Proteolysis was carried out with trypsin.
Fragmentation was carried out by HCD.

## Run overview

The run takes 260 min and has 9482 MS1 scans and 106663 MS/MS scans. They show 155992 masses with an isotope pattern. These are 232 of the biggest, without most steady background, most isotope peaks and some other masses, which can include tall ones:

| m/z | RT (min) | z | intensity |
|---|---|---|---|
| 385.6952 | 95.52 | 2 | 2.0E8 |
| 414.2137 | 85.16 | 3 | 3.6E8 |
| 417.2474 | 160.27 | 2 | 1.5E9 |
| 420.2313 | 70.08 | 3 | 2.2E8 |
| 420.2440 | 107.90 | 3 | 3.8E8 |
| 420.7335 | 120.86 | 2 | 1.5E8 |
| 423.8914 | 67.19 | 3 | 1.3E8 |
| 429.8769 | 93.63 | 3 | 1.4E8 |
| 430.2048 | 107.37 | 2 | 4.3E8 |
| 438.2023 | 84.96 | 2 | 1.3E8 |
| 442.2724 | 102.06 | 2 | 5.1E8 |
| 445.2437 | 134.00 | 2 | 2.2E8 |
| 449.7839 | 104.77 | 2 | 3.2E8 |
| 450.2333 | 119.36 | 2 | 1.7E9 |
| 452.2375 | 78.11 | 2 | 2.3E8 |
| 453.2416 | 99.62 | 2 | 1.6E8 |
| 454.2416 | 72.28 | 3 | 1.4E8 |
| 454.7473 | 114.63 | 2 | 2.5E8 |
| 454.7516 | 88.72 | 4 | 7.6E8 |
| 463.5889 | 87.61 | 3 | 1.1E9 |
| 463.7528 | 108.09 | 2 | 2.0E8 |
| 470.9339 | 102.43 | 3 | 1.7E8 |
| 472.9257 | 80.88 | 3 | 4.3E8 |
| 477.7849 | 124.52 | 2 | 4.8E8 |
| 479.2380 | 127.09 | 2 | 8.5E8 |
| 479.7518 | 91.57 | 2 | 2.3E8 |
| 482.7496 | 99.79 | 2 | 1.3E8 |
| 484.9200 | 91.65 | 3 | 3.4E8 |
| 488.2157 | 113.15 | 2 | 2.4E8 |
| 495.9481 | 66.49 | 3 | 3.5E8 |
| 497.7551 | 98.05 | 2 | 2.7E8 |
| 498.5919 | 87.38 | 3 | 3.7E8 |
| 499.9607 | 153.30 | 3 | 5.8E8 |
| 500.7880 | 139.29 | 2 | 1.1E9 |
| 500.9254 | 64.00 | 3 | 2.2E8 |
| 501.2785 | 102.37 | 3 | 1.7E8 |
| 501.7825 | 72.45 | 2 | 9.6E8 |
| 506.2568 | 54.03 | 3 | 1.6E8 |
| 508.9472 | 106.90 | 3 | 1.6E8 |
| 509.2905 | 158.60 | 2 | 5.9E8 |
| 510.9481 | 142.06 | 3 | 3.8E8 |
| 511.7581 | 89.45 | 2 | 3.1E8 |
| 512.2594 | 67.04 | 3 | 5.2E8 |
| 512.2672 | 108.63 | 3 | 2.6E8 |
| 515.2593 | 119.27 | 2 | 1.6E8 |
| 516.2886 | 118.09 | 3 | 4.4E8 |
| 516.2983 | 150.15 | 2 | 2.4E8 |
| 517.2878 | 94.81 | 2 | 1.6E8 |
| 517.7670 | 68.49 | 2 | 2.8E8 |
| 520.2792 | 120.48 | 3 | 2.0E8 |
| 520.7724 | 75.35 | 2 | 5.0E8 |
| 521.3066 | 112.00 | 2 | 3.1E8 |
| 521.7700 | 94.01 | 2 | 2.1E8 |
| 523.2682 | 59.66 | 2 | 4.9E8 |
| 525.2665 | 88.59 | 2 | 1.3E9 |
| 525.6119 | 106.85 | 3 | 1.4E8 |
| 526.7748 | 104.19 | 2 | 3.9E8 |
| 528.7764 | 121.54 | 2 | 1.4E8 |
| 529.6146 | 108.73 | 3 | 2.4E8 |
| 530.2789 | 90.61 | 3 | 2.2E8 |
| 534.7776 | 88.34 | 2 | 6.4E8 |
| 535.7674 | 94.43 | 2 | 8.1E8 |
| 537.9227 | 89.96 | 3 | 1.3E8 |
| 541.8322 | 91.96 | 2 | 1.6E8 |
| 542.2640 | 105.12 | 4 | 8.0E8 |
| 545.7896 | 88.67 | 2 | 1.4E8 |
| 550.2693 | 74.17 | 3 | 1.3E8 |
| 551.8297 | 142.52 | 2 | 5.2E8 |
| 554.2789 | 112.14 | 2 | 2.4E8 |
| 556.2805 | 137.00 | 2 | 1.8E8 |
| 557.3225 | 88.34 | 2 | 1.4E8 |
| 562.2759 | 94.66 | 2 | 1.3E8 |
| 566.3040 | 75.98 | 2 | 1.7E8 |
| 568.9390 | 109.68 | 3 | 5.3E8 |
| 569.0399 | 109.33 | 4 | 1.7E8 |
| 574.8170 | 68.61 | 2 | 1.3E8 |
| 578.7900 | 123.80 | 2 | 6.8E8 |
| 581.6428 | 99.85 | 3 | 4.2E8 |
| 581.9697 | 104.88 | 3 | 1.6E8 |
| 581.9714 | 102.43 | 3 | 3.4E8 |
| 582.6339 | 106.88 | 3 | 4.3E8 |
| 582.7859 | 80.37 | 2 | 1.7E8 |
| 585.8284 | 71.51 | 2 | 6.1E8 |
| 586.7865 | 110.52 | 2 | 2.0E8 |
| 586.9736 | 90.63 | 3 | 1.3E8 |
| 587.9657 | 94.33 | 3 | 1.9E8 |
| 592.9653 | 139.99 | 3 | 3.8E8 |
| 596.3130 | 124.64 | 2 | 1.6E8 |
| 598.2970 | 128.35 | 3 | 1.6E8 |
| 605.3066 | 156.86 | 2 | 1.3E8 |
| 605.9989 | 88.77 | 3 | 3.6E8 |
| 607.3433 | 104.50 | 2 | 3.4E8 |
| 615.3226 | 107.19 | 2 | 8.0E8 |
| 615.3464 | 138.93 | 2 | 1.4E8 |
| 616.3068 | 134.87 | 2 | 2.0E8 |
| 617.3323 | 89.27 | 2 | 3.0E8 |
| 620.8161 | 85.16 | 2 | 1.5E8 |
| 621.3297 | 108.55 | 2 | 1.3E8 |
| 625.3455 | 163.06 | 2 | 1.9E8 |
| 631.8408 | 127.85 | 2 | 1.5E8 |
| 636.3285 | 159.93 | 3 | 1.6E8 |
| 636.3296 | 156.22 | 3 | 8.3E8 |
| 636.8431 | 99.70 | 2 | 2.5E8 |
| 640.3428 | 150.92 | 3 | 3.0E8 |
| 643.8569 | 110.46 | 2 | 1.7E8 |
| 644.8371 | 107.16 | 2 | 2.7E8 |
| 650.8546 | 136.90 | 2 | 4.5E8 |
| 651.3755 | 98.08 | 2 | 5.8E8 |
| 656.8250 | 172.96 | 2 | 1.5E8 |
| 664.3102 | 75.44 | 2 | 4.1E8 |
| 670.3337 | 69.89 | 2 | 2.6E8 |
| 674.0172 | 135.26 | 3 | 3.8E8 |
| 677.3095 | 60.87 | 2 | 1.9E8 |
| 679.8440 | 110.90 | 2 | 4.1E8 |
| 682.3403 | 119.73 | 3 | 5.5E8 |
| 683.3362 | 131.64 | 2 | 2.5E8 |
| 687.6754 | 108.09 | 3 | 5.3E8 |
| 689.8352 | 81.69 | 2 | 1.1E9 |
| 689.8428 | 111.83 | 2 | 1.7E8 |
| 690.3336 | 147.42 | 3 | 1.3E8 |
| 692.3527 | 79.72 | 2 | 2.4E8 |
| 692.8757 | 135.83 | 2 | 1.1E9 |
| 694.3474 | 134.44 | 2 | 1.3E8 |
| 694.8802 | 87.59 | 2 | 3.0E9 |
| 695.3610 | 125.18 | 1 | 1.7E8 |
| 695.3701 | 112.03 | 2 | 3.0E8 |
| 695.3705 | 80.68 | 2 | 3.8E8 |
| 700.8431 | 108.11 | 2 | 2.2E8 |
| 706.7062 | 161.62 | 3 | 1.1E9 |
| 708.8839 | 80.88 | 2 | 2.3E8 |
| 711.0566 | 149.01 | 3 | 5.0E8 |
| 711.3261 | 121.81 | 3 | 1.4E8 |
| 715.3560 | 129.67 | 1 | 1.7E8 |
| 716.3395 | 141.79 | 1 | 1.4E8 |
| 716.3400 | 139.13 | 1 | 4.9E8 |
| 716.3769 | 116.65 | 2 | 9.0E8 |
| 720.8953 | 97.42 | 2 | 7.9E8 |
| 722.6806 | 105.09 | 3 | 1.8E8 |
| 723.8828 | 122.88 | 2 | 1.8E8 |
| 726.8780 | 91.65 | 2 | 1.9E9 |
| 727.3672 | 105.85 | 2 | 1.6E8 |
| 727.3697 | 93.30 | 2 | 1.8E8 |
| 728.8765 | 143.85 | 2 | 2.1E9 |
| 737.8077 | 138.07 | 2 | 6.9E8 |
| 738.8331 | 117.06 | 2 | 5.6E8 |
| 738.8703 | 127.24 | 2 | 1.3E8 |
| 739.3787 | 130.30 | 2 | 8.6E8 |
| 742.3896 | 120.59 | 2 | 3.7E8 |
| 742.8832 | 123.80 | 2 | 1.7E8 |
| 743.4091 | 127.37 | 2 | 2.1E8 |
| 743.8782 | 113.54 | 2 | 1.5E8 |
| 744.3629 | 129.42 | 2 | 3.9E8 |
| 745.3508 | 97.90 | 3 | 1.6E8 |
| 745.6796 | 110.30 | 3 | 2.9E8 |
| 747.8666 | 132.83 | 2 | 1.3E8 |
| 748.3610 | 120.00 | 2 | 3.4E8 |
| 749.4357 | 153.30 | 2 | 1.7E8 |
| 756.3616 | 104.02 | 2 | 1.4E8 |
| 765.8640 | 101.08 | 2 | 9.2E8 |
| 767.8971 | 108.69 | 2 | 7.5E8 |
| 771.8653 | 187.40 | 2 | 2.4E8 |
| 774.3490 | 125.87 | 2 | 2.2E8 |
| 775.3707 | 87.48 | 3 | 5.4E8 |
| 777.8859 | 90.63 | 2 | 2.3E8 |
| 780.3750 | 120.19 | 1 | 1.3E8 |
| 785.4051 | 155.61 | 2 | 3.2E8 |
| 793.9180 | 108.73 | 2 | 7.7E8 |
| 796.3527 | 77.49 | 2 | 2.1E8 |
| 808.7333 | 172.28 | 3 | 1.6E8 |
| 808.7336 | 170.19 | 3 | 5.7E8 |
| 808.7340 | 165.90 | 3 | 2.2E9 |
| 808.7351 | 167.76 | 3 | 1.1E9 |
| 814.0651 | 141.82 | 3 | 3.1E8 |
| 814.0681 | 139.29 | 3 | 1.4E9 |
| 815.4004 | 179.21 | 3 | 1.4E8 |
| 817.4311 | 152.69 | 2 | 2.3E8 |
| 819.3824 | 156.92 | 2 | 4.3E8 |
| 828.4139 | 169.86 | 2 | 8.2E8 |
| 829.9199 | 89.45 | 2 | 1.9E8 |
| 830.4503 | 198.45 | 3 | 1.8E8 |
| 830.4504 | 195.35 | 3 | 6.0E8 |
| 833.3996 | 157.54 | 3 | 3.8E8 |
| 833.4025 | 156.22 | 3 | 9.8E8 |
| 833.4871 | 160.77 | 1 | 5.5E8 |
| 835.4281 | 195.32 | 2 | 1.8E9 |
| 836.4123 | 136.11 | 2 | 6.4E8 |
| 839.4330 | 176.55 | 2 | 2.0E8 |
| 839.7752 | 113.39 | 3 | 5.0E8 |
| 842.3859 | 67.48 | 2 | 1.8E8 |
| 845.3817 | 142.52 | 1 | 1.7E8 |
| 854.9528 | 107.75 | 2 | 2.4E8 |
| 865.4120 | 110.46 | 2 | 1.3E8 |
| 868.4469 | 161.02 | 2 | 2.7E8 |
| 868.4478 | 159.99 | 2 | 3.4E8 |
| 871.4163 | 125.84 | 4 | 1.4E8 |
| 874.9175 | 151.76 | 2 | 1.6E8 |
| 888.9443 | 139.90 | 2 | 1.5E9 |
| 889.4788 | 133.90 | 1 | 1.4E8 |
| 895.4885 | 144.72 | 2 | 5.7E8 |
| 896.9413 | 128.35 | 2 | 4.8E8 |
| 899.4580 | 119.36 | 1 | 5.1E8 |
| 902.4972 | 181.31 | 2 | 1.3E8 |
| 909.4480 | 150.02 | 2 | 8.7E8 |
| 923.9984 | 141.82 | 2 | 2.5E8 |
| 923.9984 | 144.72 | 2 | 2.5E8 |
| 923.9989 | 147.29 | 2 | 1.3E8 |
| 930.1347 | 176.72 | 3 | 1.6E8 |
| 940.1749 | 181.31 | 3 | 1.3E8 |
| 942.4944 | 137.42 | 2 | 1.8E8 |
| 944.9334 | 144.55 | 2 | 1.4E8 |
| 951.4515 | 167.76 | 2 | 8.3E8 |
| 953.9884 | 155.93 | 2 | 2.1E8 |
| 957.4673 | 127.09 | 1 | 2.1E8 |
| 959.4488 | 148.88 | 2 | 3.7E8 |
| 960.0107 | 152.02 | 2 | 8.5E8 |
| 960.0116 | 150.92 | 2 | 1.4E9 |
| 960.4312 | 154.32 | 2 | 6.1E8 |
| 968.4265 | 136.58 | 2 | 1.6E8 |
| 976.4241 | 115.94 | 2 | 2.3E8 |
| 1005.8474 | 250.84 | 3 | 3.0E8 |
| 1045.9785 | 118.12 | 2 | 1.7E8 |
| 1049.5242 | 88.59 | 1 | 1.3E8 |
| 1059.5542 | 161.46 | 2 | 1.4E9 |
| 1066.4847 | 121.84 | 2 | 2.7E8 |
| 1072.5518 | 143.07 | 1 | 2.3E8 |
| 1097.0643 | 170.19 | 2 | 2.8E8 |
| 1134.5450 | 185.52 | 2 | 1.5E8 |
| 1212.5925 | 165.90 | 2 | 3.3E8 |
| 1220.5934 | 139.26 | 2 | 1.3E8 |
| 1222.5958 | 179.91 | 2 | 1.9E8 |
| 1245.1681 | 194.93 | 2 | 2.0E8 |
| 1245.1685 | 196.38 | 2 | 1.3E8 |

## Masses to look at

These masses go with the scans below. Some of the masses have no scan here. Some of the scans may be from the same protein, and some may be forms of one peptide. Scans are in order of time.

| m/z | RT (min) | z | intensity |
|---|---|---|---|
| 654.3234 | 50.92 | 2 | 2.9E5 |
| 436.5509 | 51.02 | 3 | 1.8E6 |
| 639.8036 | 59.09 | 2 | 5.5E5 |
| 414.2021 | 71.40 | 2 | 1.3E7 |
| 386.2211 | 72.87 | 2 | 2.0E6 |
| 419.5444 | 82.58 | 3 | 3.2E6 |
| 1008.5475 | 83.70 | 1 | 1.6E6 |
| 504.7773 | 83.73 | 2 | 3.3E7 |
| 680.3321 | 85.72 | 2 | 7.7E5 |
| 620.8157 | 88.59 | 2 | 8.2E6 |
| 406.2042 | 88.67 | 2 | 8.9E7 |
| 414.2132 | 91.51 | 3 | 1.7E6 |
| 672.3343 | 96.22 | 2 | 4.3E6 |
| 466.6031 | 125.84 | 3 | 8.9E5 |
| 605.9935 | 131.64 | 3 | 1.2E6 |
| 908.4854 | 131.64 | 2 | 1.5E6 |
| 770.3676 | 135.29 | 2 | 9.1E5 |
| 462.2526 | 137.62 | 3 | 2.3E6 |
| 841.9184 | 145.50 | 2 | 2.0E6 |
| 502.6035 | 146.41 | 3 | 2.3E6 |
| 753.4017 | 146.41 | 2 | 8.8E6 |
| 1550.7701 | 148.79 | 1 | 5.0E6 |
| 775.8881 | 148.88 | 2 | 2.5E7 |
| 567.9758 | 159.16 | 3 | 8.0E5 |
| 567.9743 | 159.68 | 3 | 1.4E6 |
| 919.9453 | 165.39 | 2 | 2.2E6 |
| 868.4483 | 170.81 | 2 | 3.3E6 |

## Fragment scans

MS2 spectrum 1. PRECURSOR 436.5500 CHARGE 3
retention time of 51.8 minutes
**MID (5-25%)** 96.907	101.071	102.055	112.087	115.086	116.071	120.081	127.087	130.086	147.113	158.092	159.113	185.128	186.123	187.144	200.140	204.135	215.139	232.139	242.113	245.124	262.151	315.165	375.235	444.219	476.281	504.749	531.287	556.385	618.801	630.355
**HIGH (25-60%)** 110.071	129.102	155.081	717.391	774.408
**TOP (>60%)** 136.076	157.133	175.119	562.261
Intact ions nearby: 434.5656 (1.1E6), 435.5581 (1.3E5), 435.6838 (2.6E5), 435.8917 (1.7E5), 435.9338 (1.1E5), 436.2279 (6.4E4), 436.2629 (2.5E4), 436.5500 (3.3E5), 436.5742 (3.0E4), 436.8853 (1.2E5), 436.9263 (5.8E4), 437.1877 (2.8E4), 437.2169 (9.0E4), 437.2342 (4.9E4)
Marked peaks: 112.087 immonium R-NH3, 157.133 a2, 158.092 y1-NH3, 175.119 y1, 185.128 b2, 187.144 internal-TL-CO, 215.139 internal-TL, 245.124 y2-NH3, 262.151 y2, 375.235 y3, 476.281 y4, 504.749 y8^2, 562.261 y9^2, 618.801 y10^2
Top hit: ALDRDC[Carbamidomethyl]TTLSR
Certainty: confident, 99%

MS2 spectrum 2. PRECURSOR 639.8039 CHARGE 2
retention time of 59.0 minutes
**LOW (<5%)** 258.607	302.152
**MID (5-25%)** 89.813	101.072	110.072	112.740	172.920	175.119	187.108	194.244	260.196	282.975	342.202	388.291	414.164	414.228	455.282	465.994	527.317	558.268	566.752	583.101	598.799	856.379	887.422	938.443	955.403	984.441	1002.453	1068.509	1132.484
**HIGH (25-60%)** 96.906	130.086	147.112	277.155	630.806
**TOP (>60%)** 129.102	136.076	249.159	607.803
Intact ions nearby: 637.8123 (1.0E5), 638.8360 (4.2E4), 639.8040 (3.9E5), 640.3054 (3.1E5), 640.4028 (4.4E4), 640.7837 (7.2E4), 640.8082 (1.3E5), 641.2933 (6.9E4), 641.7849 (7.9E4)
Marked peaks: 129.102 y1-H2O, 130.086 y1-NH3, 136.076 immonium Y, 147.112 y1, 249.159 a2, 260.196 y2, 277.155 b2, 388.291 y3, 558.268 y10^2, 566.752 b10^2, 607.803 precursor-CH4SO^2, 630.806 precursor-H2O^2, 887.422 y8, 984.441 y9-H2O, 1002.453 y9, 1132.484 b10
Top hit: YLDGSAM[Oxidation]DKLK and a sodium ion in place of a proton (+21.982 Da), position not fixed by the fragments
Certainty: fairly confident, 90%

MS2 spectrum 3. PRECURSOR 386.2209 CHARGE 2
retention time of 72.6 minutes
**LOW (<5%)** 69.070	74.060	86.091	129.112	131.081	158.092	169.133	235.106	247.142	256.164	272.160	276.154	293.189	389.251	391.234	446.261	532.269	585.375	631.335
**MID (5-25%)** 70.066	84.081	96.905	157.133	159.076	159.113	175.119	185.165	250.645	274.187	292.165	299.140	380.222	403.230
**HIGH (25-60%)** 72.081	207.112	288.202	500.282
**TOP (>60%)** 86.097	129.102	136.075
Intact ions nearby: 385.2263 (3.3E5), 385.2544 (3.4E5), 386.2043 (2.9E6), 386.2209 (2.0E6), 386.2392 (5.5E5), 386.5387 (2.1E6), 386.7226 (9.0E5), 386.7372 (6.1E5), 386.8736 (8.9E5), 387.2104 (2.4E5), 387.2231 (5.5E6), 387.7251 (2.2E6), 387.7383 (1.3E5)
Marked peaks: 70.066 immonium P, 86.097 immonium L/I, 129.112 immonium R, 131.081 a2, 158.092 y1-NH3, 159.076 b2, 175.119 y1, 250.645 y4^2, 272.160 b3, 288.202 y2, 403.230 y3, 500.282 y4
Top hit: ASLPDLR
Certainty: leaning, 75%

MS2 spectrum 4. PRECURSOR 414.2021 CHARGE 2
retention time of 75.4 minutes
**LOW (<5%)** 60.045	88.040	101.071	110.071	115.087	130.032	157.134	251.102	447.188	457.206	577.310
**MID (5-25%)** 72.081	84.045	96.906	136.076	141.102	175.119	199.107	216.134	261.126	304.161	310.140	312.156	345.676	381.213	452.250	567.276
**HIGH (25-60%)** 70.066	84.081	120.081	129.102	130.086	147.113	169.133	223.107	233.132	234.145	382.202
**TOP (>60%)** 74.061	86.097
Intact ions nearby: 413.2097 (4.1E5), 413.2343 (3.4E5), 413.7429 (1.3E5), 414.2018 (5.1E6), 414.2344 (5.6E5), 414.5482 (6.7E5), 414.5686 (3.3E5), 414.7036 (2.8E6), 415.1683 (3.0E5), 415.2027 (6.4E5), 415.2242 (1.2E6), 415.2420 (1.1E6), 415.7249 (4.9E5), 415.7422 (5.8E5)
Marked peaks: 60.045 immonium S, 84.081 immonium K-NH3, 86.097 immonium L/I, 88.040 immonium D, 120.081 immonium F, 129.102 y1-H2O, 130.086 y1-NH3, 147.113 y1, 216.134 y2-H2O, 233.132 a2, 234.145 y2, 261.126 b2, 312.156 b3-CH4SO, 381.213 y3, 382.202 precursor-CH4SO^2, 447.188 b4, 452.250 y4, 567.276 y5
Top hit: M[Oxidation]LDAFSK
Certainty: confident, 99%

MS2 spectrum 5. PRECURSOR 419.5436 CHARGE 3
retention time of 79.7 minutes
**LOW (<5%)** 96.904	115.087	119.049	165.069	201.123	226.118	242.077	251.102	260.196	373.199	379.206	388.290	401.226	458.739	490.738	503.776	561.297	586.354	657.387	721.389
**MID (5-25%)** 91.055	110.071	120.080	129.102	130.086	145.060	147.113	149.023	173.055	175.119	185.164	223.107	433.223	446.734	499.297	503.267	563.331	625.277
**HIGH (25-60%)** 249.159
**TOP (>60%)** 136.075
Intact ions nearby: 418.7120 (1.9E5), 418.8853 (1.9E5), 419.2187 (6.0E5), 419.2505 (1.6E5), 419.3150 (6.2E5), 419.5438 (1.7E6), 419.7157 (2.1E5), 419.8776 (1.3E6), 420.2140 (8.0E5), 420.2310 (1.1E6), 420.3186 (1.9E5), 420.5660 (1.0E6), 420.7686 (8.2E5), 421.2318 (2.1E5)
Relative to scan 2, this peptide measures about 21.98 Da lighter. The peaks in common include scan 2's y1, y2 and y3.
Marked peaks: 129.102 y1-H2O, 130.086 y1-NH3, 136.075 immonium Y, 145.060 internal-GS, 147.113 y1, 173.055 internal-DG, 249.159 a2, 260.196 y2, 388.290 y3, 401.226 y8-CH4SO^2, 433.223 y8^2, 458.739 y9-CH4SO^2, 490.738 y9^2, 586.354 y5-CH4SO, 657.387 y6-CH4SO, 721.389 y6
Top hit: YLDGSAM[Oxidation]DKLK
Certainty: confident, 99%

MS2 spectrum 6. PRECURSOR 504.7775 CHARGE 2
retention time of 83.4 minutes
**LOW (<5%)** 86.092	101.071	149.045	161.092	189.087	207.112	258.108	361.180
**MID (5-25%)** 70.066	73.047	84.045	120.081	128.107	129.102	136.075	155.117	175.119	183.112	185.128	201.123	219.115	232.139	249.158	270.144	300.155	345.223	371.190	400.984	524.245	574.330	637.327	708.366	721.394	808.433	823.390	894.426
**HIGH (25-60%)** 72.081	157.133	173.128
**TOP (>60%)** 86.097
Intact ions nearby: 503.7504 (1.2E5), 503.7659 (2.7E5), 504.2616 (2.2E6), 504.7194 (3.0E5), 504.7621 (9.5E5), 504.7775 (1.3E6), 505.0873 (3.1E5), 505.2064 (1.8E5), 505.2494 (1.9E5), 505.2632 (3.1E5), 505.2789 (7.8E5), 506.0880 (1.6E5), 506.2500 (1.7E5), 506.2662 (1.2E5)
Marked peaks: 72.081 immonium V, 84.045 immonium Q-NH3, 86.097 immonium L/I, 101.071 immonium Q, 120.081 immonium F, 161.092 internal-TS-CO, 173.128 a2, 175.119 y1, 183.112 b2-H2O, 189.087 internal-TS, 201.123 b2, 270.144 b3-H2O, 345.223 y3, 574.330 y5, 721.394 y6, 808.433 y7
Top hit: VTSFTQGLR
Certainty: confident, 98%
Probable second peptide in the scan: LADAIYEGR, 2+, precursor 504.26. Ions: 185.128 b2, 232.139 y2, 300.155 b3, 361.180 y3, 371.190 b4, 524.245 y4, 637.327 y5, 708.366 y6, 823.390 y7, 894.426 y8

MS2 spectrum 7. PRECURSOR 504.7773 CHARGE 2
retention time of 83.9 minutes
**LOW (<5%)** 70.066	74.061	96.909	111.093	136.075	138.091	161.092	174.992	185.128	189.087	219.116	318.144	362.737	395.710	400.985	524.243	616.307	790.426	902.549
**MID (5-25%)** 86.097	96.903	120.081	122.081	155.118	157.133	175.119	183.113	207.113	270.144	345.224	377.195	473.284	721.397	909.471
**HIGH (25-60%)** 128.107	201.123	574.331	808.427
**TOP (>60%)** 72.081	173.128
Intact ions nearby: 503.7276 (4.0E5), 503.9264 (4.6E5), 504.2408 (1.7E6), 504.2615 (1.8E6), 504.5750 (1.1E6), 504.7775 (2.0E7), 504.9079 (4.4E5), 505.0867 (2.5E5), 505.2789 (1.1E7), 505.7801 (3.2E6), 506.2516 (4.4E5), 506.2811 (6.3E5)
Same precursor as scan 6. Shared peaks include that scan's b2, y1, y3, y5, y6 and y7.
Marked peaks: 72.081 immonium V, 74.061 immonium T, 86.097 immonium L/I, 120.081 immonium F, 161.092 internal-TS-CO, 173.128 a2, 175.119 y1, 183.113 b2-H2O, 189.087 internal-TS, 201.123 b2, 270.144 b3-H2O, 345.224 y3, 395.710 y7-H2O^2, 473.284 y4, 574.331 y5, 721.397 y6, 790.426 y7-H2O, 808.427 y7, 909.471 y8
Top hit: VTSFTQGLR
Certainty: confident, 99%

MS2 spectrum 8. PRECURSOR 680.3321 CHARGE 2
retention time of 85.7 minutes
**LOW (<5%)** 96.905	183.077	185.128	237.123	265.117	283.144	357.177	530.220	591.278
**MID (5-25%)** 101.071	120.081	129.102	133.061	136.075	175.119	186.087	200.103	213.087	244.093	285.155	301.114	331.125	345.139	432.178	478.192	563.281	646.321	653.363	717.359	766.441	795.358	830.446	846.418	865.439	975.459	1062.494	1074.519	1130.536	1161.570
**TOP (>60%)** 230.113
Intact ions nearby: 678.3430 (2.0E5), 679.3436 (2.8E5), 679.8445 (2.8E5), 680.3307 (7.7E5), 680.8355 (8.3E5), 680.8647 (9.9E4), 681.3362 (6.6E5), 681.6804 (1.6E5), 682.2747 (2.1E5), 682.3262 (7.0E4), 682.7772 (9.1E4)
Marked peaks: 133.061 y1, 185.128 internal-AI, 186.087 internal-AN, 213.087 y2-NH3, 230.113 y2, 301.114 internal-AND, 345.139 y3, 530.220 y5, 646.321 b6, 653.363 b7-CH4SO, 717.359 b7, 766.441 b8-CH4SO, 830.446 b8
Top hit: M[Oxidation]KDAAIAIANDPN
Certainty: confident, 99%

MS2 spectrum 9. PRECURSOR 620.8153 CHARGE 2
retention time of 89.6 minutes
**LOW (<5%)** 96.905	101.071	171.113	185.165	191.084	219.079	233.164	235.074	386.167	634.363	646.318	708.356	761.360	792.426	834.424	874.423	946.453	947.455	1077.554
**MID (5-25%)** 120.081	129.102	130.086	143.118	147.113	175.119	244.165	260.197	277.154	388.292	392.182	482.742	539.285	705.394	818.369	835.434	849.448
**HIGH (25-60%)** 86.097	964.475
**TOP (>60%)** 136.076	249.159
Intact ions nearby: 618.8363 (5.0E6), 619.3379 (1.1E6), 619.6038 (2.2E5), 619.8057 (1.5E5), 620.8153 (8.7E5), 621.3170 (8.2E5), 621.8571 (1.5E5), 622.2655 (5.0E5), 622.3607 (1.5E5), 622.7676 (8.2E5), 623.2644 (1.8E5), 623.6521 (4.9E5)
Against scan 5, the neutral mass is about 15.99 Da lighter. Recurring here: that scan's y1, y2 and y3. Shifted by that mass, divided by the ion's charge: scan 5's y6 to 705.394, y9^2 to 482.742.
Marked peaks: 86.097 immonium L/I, 129.102 y1-H2O, 130.086 y1-NH3, 136.076 immonium Y, 147.113 y1, 249.159 a2, 260.197 y2, 277.154 b2, 388.292 y3, 392.182 b3, 482.742 y9^2, 539.285 y10^2, 634.363 y5, 705.394 y6, 792.426 y7, 849.448 y8, 947.455 y9-NH3, 964.475 y9, 1077.554 y10
Top hit: YLDGSAMDKLK
Certainty: confident, 99%

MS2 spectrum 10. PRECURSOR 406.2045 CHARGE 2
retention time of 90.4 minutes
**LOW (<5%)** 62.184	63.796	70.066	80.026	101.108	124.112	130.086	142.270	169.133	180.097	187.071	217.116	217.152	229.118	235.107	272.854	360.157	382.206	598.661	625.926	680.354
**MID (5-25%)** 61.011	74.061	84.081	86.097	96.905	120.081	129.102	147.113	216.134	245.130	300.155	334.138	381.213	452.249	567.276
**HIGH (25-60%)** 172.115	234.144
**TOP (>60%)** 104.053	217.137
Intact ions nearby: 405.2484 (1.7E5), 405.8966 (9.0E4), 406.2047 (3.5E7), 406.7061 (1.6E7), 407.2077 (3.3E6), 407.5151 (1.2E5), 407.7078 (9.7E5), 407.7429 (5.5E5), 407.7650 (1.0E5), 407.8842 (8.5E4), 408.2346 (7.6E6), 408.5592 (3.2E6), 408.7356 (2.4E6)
Relative to scan 4, the neutral mass is about 16.00 Da lighter. Shared peaks include that scan's y1, y2, y3, y4 and y5. Shifted by that mass: that scan's b2 to 245.130.
Marked peaks: 84.081 immonium K-NH3, 86.097 immonium L/I, 101.108 immonium K, 104.053 immonium M, 120.081 immonium F, 129.102 y1-H2O, 130.086 y1-NH3, 147.113 y1, 187.071 internal-DA, 216.134 y2-H2O, 217.116 y2-NH3, 217.137 a2, 229.118 internal-LD, 234.144 y2, 235.107 internal-FS, 245.130 b2, 300.155 internal-LDA, 334.138 internal-DAF, 360.157 b3, 381.213 y3, 452.249 y4, 567.276 y5, 680.354 y6
Top hit: MLDAFSK
Certainty: confident, 99%

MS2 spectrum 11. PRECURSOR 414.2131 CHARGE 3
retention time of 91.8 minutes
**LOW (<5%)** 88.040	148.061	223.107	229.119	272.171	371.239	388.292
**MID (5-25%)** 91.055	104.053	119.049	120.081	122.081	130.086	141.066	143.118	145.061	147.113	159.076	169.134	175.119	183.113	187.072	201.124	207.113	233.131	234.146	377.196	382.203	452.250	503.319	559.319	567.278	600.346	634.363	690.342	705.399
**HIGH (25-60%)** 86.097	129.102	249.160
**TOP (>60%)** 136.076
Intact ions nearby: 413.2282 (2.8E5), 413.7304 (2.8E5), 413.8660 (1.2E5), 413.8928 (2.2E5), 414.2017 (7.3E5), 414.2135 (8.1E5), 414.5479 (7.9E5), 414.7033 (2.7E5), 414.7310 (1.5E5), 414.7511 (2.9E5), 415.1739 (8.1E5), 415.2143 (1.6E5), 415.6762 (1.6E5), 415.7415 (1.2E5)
Same neutral mass as scan 9, at another charge, but 2 min later. The peaks in common include that scan's y1, y3, y5 and y6.
Marked peaks: 86.097 immonium L/I, 88.040 immonium D, 104.053 immonium M, 129.102 y1-H2O, 130.086 y1-NH3, 136.076 immonium Y, 141.066 internal-SA-H2O, 145.061 internal-GS, 147.113 y1, 159.076 internal-SA, 201.124 internal-LD-CO, 229.119 internal-LD, 249.160 a2, 388.292 y3, 503.319 y4, 634.363 y5, 705.399 y6
Top hit: YLDGSAMDKLK
Certainty: confident, 99%

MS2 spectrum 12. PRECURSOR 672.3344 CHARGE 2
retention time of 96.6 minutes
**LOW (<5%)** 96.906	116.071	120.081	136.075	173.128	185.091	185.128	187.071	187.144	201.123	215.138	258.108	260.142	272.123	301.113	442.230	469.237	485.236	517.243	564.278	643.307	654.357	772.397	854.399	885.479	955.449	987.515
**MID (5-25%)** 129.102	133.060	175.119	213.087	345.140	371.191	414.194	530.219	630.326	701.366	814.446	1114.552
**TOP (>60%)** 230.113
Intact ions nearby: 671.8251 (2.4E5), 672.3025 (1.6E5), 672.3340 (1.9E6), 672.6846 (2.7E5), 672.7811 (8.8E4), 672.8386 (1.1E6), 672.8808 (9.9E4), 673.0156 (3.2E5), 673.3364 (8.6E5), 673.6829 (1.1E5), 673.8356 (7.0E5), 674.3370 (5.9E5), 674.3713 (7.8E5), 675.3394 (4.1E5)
Relative to scan 8, this peptide measures about 16.00 Da lighter. The peaks in common include scan 8's y1, y2, y3 and y5. Moved by the same mass: scan 8's b6 to 630.326, b7 to 701.366, b8 to 814.446.
Marked peaks: 133.060 y1, 185.128 internal-AI, 187.071 internal-DA, 213.087 y2-NH3, 230.113 y2, 258.108 internal-DAA, 260.142 b2, 301.113 internal-AND, 345.140 y3, 371.191 internal-DAAI, 414.194 internal-IAND, 517.243 b5, 530.219 y5, 630.326 b6, 643.307 y6, 701.366 b7, 814.446 b8, 885.479 b9, 1114.552 b11
Top hit: MKDAAIAIANDPN
Certainty: confident, 99%

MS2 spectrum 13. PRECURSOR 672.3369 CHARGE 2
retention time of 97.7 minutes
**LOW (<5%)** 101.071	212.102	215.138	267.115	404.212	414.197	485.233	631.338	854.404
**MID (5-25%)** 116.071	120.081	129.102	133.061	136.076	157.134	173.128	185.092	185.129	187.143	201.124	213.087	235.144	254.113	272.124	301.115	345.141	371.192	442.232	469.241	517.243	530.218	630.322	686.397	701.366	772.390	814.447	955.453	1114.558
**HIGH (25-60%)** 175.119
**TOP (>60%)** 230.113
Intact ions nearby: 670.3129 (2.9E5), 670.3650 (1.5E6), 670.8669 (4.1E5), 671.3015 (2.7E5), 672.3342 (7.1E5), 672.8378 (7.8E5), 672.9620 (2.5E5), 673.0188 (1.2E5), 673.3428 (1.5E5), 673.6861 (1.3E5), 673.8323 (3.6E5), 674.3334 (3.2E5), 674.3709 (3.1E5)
Same precursor as scan 12. The peaks in common include scan 12's b6, b7, b8, b11, y1, y2, y3 and y5.
Marked peaks: 133.061 y1, 157.134 internal-AI-CO, 185.129 internal-AI, 212.102 y2-H2O, 213.087 y2-NH3, 230.113 y2, 301.115 internal-AND, 345.141 y3, 371.192 internal-DAAI, 414.197 internal-IAND, 517.243 b5, 530.218 y5, 630.322 b6, 701.366 b7, 814.447 b8, 1114.558 b11
Top hit: MKDAAIAIANDPN
Certainty: confident, 99%

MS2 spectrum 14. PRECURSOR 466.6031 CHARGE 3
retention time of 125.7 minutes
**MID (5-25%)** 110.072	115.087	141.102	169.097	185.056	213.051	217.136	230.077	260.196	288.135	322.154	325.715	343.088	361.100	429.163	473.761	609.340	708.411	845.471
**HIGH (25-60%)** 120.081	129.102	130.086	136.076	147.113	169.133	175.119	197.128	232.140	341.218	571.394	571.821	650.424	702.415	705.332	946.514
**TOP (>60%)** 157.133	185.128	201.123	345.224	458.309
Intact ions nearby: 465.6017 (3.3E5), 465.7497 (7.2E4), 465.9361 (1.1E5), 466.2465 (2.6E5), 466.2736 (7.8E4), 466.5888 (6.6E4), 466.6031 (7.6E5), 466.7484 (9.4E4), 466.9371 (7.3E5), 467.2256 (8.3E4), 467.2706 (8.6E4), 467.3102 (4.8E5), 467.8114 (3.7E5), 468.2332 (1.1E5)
Marked peaks: 110.072 immonium H, 129.102 y1-H2O, 130.086 y1-NH3, 136.076 immonium Y, 147.113 y1, 157.133 a2, 185.128 b2, 260.196 y2, 473.761 y7^2, 571.821 y9^2, 609.340 y4, 708.411 y5, 845.471 y6, 946.514 y7
Top hit: LAAPVTHVWYLK
Certainty: confident, 99%

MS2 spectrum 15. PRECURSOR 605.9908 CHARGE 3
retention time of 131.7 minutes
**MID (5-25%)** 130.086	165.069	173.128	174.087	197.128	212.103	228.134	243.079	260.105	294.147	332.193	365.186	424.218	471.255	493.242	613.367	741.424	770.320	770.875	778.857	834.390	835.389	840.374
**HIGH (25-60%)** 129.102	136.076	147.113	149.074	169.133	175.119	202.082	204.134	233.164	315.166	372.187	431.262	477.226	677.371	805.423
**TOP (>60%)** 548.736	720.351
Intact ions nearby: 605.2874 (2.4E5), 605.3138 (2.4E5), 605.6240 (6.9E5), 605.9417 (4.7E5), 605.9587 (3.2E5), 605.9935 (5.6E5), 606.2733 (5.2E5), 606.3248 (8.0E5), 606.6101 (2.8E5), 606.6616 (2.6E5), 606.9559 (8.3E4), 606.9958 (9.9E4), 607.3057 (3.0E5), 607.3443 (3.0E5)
Marked peaks: 129.102 y1-H2O, 130.086 y1-NH3, 147.113 y1, 174.087 a2, 202.082 b2, 294.147 y2, 315.166 b3, 365.186 y3, 372.187 b4, 471.255 b5, 493.242 y4, 613.367 y6-CH4SO, 677.371 y6, 741.424 y7-CH4SO, 805.423 y7
Top hit: NSLGVPVGSTVQAIQAM[Oxidation]K
Certainty: confident, 99%

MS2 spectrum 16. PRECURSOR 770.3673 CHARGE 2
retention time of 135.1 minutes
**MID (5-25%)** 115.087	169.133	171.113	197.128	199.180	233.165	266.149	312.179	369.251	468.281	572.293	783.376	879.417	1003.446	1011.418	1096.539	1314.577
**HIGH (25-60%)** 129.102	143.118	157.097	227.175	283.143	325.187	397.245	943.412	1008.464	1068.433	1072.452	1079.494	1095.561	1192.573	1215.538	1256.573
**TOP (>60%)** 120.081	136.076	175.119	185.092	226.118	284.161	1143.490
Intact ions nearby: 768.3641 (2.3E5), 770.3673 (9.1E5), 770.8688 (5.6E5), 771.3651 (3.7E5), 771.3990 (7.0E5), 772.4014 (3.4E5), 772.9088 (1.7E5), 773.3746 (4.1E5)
Marked peaks: 120.081 immonium F, 157.097 a2, 169.133 internal-PV-CO, 175.119 y1, 185.092 b2, 197.128 internal-PV, 266.149 b3-H2O, 284.161 b3, 369.251 a4, 397.245 b4, 468.281 b5, 783.376 y6, 879.417 y7-CH4SO, 943.412 y7, 1072.452 y8, 1079.494 y9-CH4SO, 1143.490 y9, 1192.573 y10-CH4SO, 1256.573 y10
Top hit: SPVLAEC[Carbamidomethyl]FNLM[Oxidation]SR
Certainty: confident, 99%

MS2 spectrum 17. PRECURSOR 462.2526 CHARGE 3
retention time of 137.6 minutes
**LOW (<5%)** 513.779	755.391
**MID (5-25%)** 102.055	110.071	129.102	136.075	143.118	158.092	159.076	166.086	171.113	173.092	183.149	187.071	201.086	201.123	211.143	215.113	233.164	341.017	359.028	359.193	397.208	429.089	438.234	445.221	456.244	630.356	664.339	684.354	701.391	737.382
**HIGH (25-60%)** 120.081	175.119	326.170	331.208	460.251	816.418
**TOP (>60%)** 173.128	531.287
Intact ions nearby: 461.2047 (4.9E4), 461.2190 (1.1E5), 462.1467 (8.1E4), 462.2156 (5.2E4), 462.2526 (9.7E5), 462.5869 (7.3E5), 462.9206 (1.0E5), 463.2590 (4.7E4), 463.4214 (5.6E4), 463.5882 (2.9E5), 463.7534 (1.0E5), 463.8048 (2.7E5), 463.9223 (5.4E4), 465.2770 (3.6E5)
Marked peaks: 102.055 immonium E, 158.092 y1-NH3, 173.128 a2, 175.119 y1, 201.123 b2, 331.208 y3, 359.193 b4, 438.234 b5-H2O, 456.244 b5, 460.251 y4, 513.779 y10^2, 816.418 y8
Top hit: SLGTPIEAVGEGVR
Certainty: leaning, 75%
Alternative assignments: SLGTPIDGVAEGIR [doubtful, 15%]
Another sequence also explains some of the peaks.

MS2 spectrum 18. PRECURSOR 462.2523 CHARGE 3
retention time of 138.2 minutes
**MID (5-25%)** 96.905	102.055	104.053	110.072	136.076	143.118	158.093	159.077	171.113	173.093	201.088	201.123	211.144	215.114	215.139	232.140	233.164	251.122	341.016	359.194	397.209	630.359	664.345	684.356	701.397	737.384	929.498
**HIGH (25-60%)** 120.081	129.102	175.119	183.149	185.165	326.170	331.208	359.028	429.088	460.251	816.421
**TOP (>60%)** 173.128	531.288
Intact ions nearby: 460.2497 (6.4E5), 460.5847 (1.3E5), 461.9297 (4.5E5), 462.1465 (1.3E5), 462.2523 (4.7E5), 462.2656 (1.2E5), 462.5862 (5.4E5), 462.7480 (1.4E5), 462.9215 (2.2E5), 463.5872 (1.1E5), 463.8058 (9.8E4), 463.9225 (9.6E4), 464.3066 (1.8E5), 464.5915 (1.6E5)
Marked peaks: 102.055 immonium E, 158.093 y1-NH3, 173.128 a2, 175.119 y1, 201.123 b2, 331.208 y3, 359.194 b4, 460.251 y4, 816.421 y8, 929.498 y9
Top hit: SLGTPIEAVGEGVR
Certainty: leaning, 70%
Alternative assignments: SLGTPIDGVAEGIR [doubtful, 15%]
Another sequence also explains some of the peaks.

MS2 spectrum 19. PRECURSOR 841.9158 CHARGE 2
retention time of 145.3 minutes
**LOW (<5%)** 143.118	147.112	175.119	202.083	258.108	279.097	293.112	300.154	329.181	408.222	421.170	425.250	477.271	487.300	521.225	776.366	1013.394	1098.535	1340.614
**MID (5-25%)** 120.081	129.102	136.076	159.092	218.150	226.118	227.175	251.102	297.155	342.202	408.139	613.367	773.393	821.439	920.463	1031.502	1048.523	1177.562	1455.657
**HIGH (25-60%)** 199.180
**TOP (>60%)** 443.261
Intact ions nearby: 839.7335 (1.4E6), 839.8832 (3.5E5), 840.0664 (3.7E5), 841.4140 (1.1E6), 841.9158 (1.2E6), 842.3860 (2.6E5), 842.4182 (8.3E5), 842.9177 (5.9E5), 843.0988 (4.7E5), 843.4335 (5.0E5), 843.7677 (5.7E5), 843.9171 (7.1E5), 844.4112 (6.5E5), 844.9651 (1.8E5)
Marked peaks: none made
Top hit: unidentified

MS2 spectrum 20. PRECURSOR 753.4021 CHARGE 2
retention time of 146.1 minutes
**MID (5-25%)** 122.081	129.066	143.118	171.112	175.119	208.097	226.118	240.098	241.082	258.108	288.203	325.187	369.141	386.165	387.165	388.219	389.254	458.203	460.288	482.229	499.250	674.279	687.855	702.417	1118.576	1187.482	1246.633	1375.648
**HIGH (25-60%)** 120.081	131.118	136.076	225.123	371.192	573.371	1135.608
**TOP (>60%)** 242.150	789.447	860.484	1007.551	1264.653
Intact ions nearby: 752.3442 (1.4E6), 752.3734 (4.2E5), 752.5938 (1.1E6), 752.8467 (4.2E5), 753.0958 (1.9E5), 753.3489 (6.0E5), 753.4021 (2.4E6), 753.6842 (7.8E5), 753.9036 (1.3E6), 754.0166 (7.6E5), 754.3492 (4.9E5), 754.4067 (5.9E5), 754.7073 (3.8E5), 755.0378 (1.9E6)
Marked peaks: 120.081 immonium F, 175.119 y1, 225.123 b2-NH3, 240.098 internal-QE-H2O, 242.150 b2, 258.108 internal-QE, 288.203 y2, 371.192 b3, 386.165 internal-QEQ, 389.254 y3, 460.288 y4, 482.229 b4-NH3, 499.250 b4, 573.371 y5, 687.855 y12-H2O^2, 702.417 y6, 789.447 y7, 860.484 y8, 1007.551 y9, 1118.576 y10-NH3, 1135.608 y10, 1246.633 y11-H2O, 1264.653 y11
Top hit: LQEQFASELATLR
Certainty: confident, 99%

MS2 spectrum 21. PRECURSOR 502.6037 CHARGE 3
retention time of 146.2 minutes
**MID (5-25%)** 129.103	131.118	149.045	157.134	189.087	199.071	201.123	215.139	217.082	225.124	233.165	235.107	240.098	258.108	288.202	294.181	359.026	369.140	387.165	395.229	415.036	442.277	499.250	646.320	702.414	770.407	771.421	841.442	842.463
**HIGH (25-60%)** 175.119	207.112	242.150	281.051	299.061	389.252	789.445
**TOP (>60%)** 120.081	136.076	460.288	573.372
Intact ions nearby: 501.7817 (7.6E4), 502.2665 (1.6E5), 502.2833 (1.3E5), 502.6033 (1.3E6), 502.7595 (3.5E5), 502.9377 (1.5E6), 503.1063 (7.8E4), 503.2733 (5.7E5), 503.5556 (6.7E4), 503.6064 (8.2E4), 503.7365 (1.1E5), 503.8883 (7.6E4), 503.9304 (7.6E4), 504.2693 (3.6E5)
Same neutral mass as scan 20, at another charge and at about the same time. Recurring here: that scan's b4, y1, y2, y3, y4, y5, y6 and y7.
Marked peaks: 120.081 immonium F, 175.119 y1, 189.087 internal-SE-CO, 199.071 internal-SE-H2O, 215.139 internal-TL, 217.082 internal-SE, 225.124 b2-NH3, 240.098 internal-QE-H2O, 242.150 b2, 258.108 internal-QE, 288.202 y2, 389.252 y3, 395.229 y7^2, 442.277 y4-H2O, 460.288 y4, 499.250 b4, 573.372 y5, 646.320 b5, 702.414 y6, 789.445 y7
Top hit: LQEQFASELATLR
Certainty: confident, 99%

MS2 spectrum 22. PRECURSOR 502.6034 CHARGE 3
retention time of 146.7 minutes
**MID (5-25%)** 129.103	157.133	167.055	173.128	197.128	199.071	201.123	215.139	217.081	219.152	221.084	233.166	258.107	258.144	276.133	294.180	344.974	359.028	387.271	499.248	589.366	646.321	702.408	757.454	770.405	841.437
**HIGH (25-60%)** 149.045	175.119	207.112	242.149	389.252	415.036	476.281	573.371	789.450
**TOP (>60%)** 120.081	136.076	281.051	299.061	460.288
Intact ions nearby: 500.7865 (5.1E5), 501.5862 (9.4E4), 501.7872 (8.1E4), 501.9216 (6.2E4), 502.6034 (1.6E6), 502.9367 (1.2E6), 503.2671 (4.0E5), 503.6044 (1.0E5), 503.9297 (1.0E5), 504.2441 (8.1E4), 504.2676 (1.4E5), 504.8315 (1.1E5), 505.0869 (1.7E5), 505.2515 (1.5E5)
The same precursor as scan 21. The peaks in common include scan 21's b4, b5, y1, y3, y4, y5, y6 and y7.
Marked peaks: 120.081 immonium F, 175.119 y1, 242.149 b2, 389.252 y3, 460.288 y4, 499.248 b4, 573.371 y5, 646.321 b5, 702.408 y6, 789.450 y7
Top hit: LQEQFASELATLR
Certainty: confident, 99%

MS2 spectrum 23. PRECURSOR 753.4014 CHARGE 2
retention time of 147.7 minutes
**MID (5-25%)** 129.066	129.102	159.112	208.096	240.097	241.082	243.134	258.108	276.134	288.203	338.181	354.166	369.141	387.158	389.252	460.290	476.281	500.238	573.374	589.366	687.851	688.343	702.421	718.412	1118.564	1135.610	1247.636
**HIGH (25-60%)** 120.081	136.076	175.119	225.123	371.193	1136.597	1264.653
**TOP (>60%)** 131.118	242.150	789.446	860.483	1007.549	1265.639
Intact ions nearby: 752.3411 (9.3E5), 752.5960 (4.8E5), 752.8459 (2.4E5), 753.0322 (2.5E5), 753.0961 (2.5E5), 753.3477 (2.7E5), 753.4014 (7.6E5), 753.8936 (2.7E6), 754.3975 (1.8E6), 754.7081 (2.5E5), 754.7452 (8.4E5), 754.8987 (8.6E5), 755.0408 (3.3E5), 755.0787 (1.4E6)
Same neutral mass as scan 22, at another charge. Recurring here: scan 22's b2, y1, y3, y4, y5, y6 and y7.
Marked peaks: 120.081 immonium F, 175.119 y1, 225.123 b2-NH3, 240.097 internal-QE-H2O, 242.150 b2, 243.134 internal-EL, 258.108 internal-QE, 276.134 internal-QF, 288.203 y2, 354.166 b3-NH3, 371.193 b3, 389.252 y3, 460.290 y4, 573.374 y5, 687.851 y12-H2O^2, 688.343 y12-NH3^2, 702.421 y6, 789.446 y7, 860.483 y8, 1007.549 y9, 1135.610 y10, 1247.636 y11-NH3, 1264.653 y11
Top hit: LQEQFASELATLR
Certainty: confident, 99%

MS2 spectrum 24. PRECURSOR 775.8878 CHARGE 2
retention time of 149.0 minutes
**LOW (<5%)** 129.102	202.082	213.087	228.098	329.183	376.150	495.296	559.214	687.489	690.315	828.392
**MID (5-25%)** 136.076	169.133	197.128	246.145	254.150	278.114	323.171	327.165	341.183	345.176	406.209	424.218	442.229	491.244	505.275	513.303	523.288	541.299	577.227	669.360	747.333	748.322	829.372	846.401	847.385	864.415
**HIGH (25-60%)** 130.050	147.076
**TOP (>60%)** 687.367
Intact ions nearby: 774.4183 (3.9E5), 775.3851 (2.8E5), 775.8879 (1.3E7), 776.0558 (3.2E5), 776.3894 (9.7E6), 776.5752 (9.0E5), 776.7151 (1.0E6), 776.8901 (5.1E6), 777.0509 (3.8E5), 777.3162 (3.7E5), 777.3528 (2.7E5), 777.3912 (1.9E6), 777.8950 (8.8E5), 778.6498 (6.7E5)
Marked peaks: 130.050 y1-NH3, 136.076 immonium Y, 147.076 y1, 169.133 internal-VP-CO, 197.128 internal-VP, 202.082 internal-NS, 213.087 b2-H2O, 246.145 y2, 254.150 internal-GVP, 278.114 internal-YN, 329.183 y3-H2O, 341.183 internal-PVGS, 345.176 internal-VGST, 376.150 b3-H2O, 442.229 internal-PVGST, 491.244 y5, 541.299 internal-PVGSTV, 577.227 b5-H2O, 669.360 y7-H2O, 687.367 y7, 690.315 b6-H2O, 747.333 b7-H2O, 748.322 b7-NH3, 846.401 b8-H2O, 847.385 b8-NH3, 864.415 b8
Top hit: ETYNSLGVPVGSTVQ
Certainty: fairly confident, 90%

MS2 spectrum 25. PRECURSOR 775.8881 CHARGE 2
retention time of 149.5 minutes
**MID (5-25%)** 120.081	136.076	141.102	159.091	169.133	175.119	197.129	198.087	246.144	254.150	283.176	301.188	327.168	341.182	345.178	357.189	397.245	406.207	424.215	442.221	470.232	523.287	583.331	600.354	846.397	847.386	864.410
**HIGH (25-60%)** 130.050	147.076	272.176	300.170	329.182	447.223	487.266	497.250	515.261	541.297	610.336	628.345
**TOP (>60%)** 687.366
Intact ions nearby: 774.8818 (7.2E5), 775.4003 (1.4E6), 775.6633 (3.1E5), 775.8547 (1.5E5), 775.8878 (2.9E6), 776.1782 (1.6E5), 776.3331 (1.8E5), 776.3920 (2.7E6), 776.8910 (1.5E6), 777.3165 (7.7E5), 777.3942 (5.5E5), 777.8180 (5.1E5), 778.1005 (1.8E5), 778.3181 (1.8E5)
Same precursor as scan 24. Shared peaks include that scan's b8, y1, y2 and y7.
Marked peaks: 130.050 y1-NH3, 136.076 immonium Y, 147.076 y1, 246.144 y2, 254.150 internal-GVP, 329.182 y3-H2O, 341.182 internal-PVGS, 345.178 internal-VGST, 541.297 internal-PVGSTV, 687.366 y7, 846.397 b8-H2O, 847.386 b8-NH3, 864.410 b8
Top hit: ETYNSLGVPVGSTVQ
Certainty: tentative, 60%

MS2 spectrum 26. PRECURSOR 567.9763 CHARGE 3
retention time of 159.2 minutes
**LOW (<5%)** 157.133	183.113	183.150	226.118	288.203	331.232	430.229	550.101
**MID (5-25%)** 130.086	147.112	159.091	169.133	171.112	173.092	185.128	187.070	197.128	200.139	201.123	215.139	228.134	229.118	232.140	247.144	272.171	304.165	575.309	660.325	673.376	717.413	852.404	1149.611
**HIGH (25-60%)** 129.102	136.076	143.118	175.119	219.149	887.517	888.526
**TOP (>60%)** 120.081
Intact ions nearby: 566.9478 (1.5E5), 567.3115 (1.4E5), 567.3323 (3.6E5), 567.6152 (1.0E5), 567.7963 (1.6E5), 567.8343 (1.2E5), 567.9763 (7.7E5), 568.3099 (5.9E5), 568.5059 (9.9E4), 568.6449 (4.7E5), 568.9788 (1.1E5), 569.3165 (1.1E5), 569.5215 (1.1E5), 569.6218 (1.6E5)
Marked peaks: 120.081 immonium F, 129.102 y1-H2O, 130.086 y1-NH3, 143.118 a2, 147.112 y1, 157.133 internal-LA-CO, 169.133 internal-PV-CO, 171.112 b2, 185.128 internal-LA, 187.070 internal-GE, 197.128 internal-PV, 200.139 a3, 201.123 y2-NH3, 219.149 internal-VF-CO, 228.134 b3, 229.118 internal-DL, 247.144 internal-VF, 331.232 y3, 575.309 y10^2, 887.517 y8, 1149.611 y10
Top hit: GLGEPVFDKLEADLAK
Certainty: fairly confident, 85%
Alternative assignments: GLGEPVFDKLEADIAK [doubtful, 5%]
The sequence fits with Ile and with Leu.

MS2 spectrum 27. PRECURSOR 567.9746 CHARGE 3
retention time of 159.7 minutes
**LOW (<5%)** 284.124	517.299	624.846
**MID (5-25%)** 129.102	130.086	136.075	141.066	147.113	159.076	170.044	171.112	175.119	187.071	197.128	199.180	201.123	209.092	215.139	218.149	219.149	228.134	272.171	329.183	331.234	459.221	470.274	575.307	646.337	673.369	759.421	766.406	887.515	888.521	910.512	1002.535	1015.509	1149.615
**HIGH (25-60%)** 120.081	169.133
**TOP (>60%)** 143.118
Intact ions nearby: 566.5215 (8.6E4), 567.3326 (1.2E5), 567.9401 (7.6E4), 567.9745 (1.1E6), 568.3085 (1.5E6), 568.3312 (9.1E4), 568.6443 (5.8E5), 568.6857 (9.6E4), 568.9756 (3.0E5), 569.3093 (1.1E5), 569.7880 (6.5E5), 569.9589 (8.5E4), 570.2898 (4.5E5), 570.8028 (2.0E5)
The same precursor as scan 26. The peaks in common include that scan's b2, b3, y1, y3, y8, y10 and y10^2.
Marked peaks: 120.081 immonium F, 129.102 y1-H2O, 130.086 y1-NH3, 143.118 a2, 147.113 y1, 159.076 internal-GE-CO, 169.133 internal-PV-CO, 171.112 b2, 187.071 internal-GE, 197.128 internal-PV, 201.123 y2-NH3, 218.149 y2, 228.134 b3, 284.124 internal-GEP, 331.234 y3, 459.221 internal-PVFD, 517.299 y5, 575.307 y10^2, 624.846 y11^2, 646.337 y6, 673.369 y12^2, 759.421 y7, 766.406 y14^2, 887.515 y8, 1002.535 y9, 1149.615 y10
Top hit: GLGEPVFDKLEADLAK
Certainty: fairly confident, 95%
Alternative assignments: GLGEPVFDKLEADIAK [doubtful, 5%]
The sequence fits with Ile and with Leu.

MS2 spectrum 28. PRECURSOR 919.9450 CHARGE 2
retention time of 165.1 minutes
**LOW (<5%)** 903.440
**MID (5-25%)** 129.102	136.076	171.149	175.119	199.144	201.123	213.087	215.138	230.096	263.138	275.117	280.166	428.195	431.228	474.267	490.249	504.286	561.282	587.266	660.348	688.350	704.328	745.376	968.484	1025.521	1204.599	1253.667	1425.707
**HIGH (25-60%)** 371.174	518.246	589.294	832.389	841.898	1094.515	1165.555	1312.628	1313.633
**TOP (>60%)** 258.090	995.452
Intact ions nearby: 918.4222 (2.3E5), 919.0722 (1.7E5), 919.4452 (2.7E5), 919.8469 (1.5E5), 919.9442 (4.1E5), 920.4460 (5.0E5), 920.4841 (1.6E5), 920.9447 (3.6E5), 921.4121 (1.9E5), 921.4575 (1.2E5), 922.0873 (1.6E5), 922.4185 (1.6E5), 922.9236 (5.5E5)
Marked peaks: 129.102 a2, 136.076 immonium Y, 175.119 y1, 230.096 internal-PC[Carbamidomethyl]-CO, 258.090 internal-PC[Carbamidomethyl], 263.138 internal-VY, 371.174 internal-PC[Carbamidomethyl]L, 431.228 y4, 589.294 y6, 688.350 internal-PC[Carbamidomethyl]LFAV, 704.328 y7, 745.376 b7, 832.389 y8, 841.898 y15^2, 995.452 y9, 1094.515 y10, 1165.555 y11, 1312.628 y12, 1313.633 y12 13C, 1425.707 y13
Top hit: GVPC[Carbamidomethyl]LFAVYQDASGQAR
Certainty: confident, 99%

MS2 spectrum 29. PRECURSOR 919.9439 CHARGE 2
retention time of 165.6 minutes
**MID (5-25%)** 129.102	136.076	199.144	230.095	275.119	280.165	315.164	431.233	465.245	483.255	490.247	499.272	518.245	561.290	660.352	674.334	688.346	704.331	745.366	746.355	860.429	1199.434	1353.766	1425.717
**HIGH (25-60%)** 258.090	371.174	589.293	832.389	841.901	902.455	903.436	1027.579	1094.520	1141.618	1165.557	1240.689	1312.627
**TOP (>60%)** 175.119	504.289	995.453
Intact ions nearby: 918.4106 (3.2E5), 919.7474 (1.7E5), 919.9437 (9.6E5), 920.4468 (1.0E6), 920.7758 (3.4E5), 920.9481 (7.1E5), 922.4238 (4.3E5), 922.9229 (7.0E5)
Same precursor as scan 28. The peaks in common include that scan's y7, y8, y9, y10, y11, y12, y13 and y15^2.
Marked peaks: 129.102 a2, 136.076 immonium Y, 175.119 y1, 230.095 internal-PC[Carbamidomethyl]-CO, 258.090 internal-PC[Carbamidomethyl], 371.174 internal-PC[Carbamidomethyl]L, 431.233 y4, 518.245 internal-PC[Carbamidomethyl]LF, 674.334 b6, 688.346 internal-PC[Carbamidomethyl]LFAV, 704.331 y7, 745.366 b7, 832.389 y8, 841.901 y15^2, 995.453 y9, 1094.520 y10, 1165.557 y11, 1312.627 y12, 1425.717 y13
Top hit: GVPC[Carbamidomethyl]LFAVYQDASGQAR
Certainty: confident, 99%

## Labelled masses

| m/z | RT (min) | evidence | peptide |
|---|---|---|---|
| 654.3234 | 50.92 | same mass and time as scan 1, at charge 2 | ALDRDC[Carbamidomethyl]TTLSR |
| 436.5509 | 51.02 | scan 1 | ALDRDC[Carbamidomethyl]TTLSR |
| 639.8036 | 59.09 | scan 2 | YLDGSAM[Oxidation]DKLK and a sodium ion in place of a proton (+21.982 Da), position not fixed by the fragments |
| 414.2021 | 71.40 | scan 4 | M[Oxidation]LDAFSK |
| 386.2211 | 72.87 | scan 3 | ASLPDLR (uncertain) |
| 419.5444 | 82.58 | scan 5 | YLDGSAM[Oxidation]DKLK |
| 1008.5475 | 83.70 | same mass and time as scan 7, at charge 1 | VTSFTQGLR |
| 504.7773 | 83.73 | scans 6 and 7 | VTSFTQGLR |
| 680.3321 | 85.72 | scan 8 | M[Oxidation]KDAAIAIANDPN |
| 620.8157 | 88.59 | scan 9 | YLDGSAMDKLK |
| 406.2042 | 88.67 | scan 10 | MLDAFSK |
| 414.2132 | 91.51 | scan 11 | YLDGSAMDKLK |
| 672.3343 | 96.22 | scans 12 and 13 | MKDAAIAIANDPN |
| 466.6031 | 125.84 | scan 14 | LAAPVTHVWYLK |
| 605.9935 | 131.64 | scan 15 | NSLGVPVGSTVQAIQAM[Oxidation]K |
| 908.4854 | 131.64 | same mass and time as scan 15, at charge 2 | NSLGVPVGSTVQAIQAM[Oxidation]K |
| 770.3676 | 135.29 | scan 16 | SPVLAEC[Carbamidomethyl]FNLM[Oxidation]SR |
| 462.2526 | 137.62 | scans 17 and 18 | SLGTPIEAVGEGVR (uncertain) |
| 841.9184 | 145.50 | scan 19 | unknown |
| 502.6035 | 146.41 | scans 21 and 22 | LQEQFASELATLR |
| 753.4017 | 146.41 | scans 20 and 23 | LQEQFASELATLR |
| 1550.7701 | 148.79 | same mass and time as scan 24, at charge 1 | ETYNSLGVPVGSTVQ |
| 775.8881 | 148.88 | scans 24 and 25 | ETYNSLGVPVGSTVQ |
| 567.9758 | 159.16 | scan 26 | GLGEPVFDKLEADLAK |
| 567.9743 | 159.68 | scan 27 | GLGEPVFDKLEADLAK |
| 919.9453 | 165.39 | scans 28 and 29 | GVPC[Carbamidomethyl]LFAVYQDASGQAR |
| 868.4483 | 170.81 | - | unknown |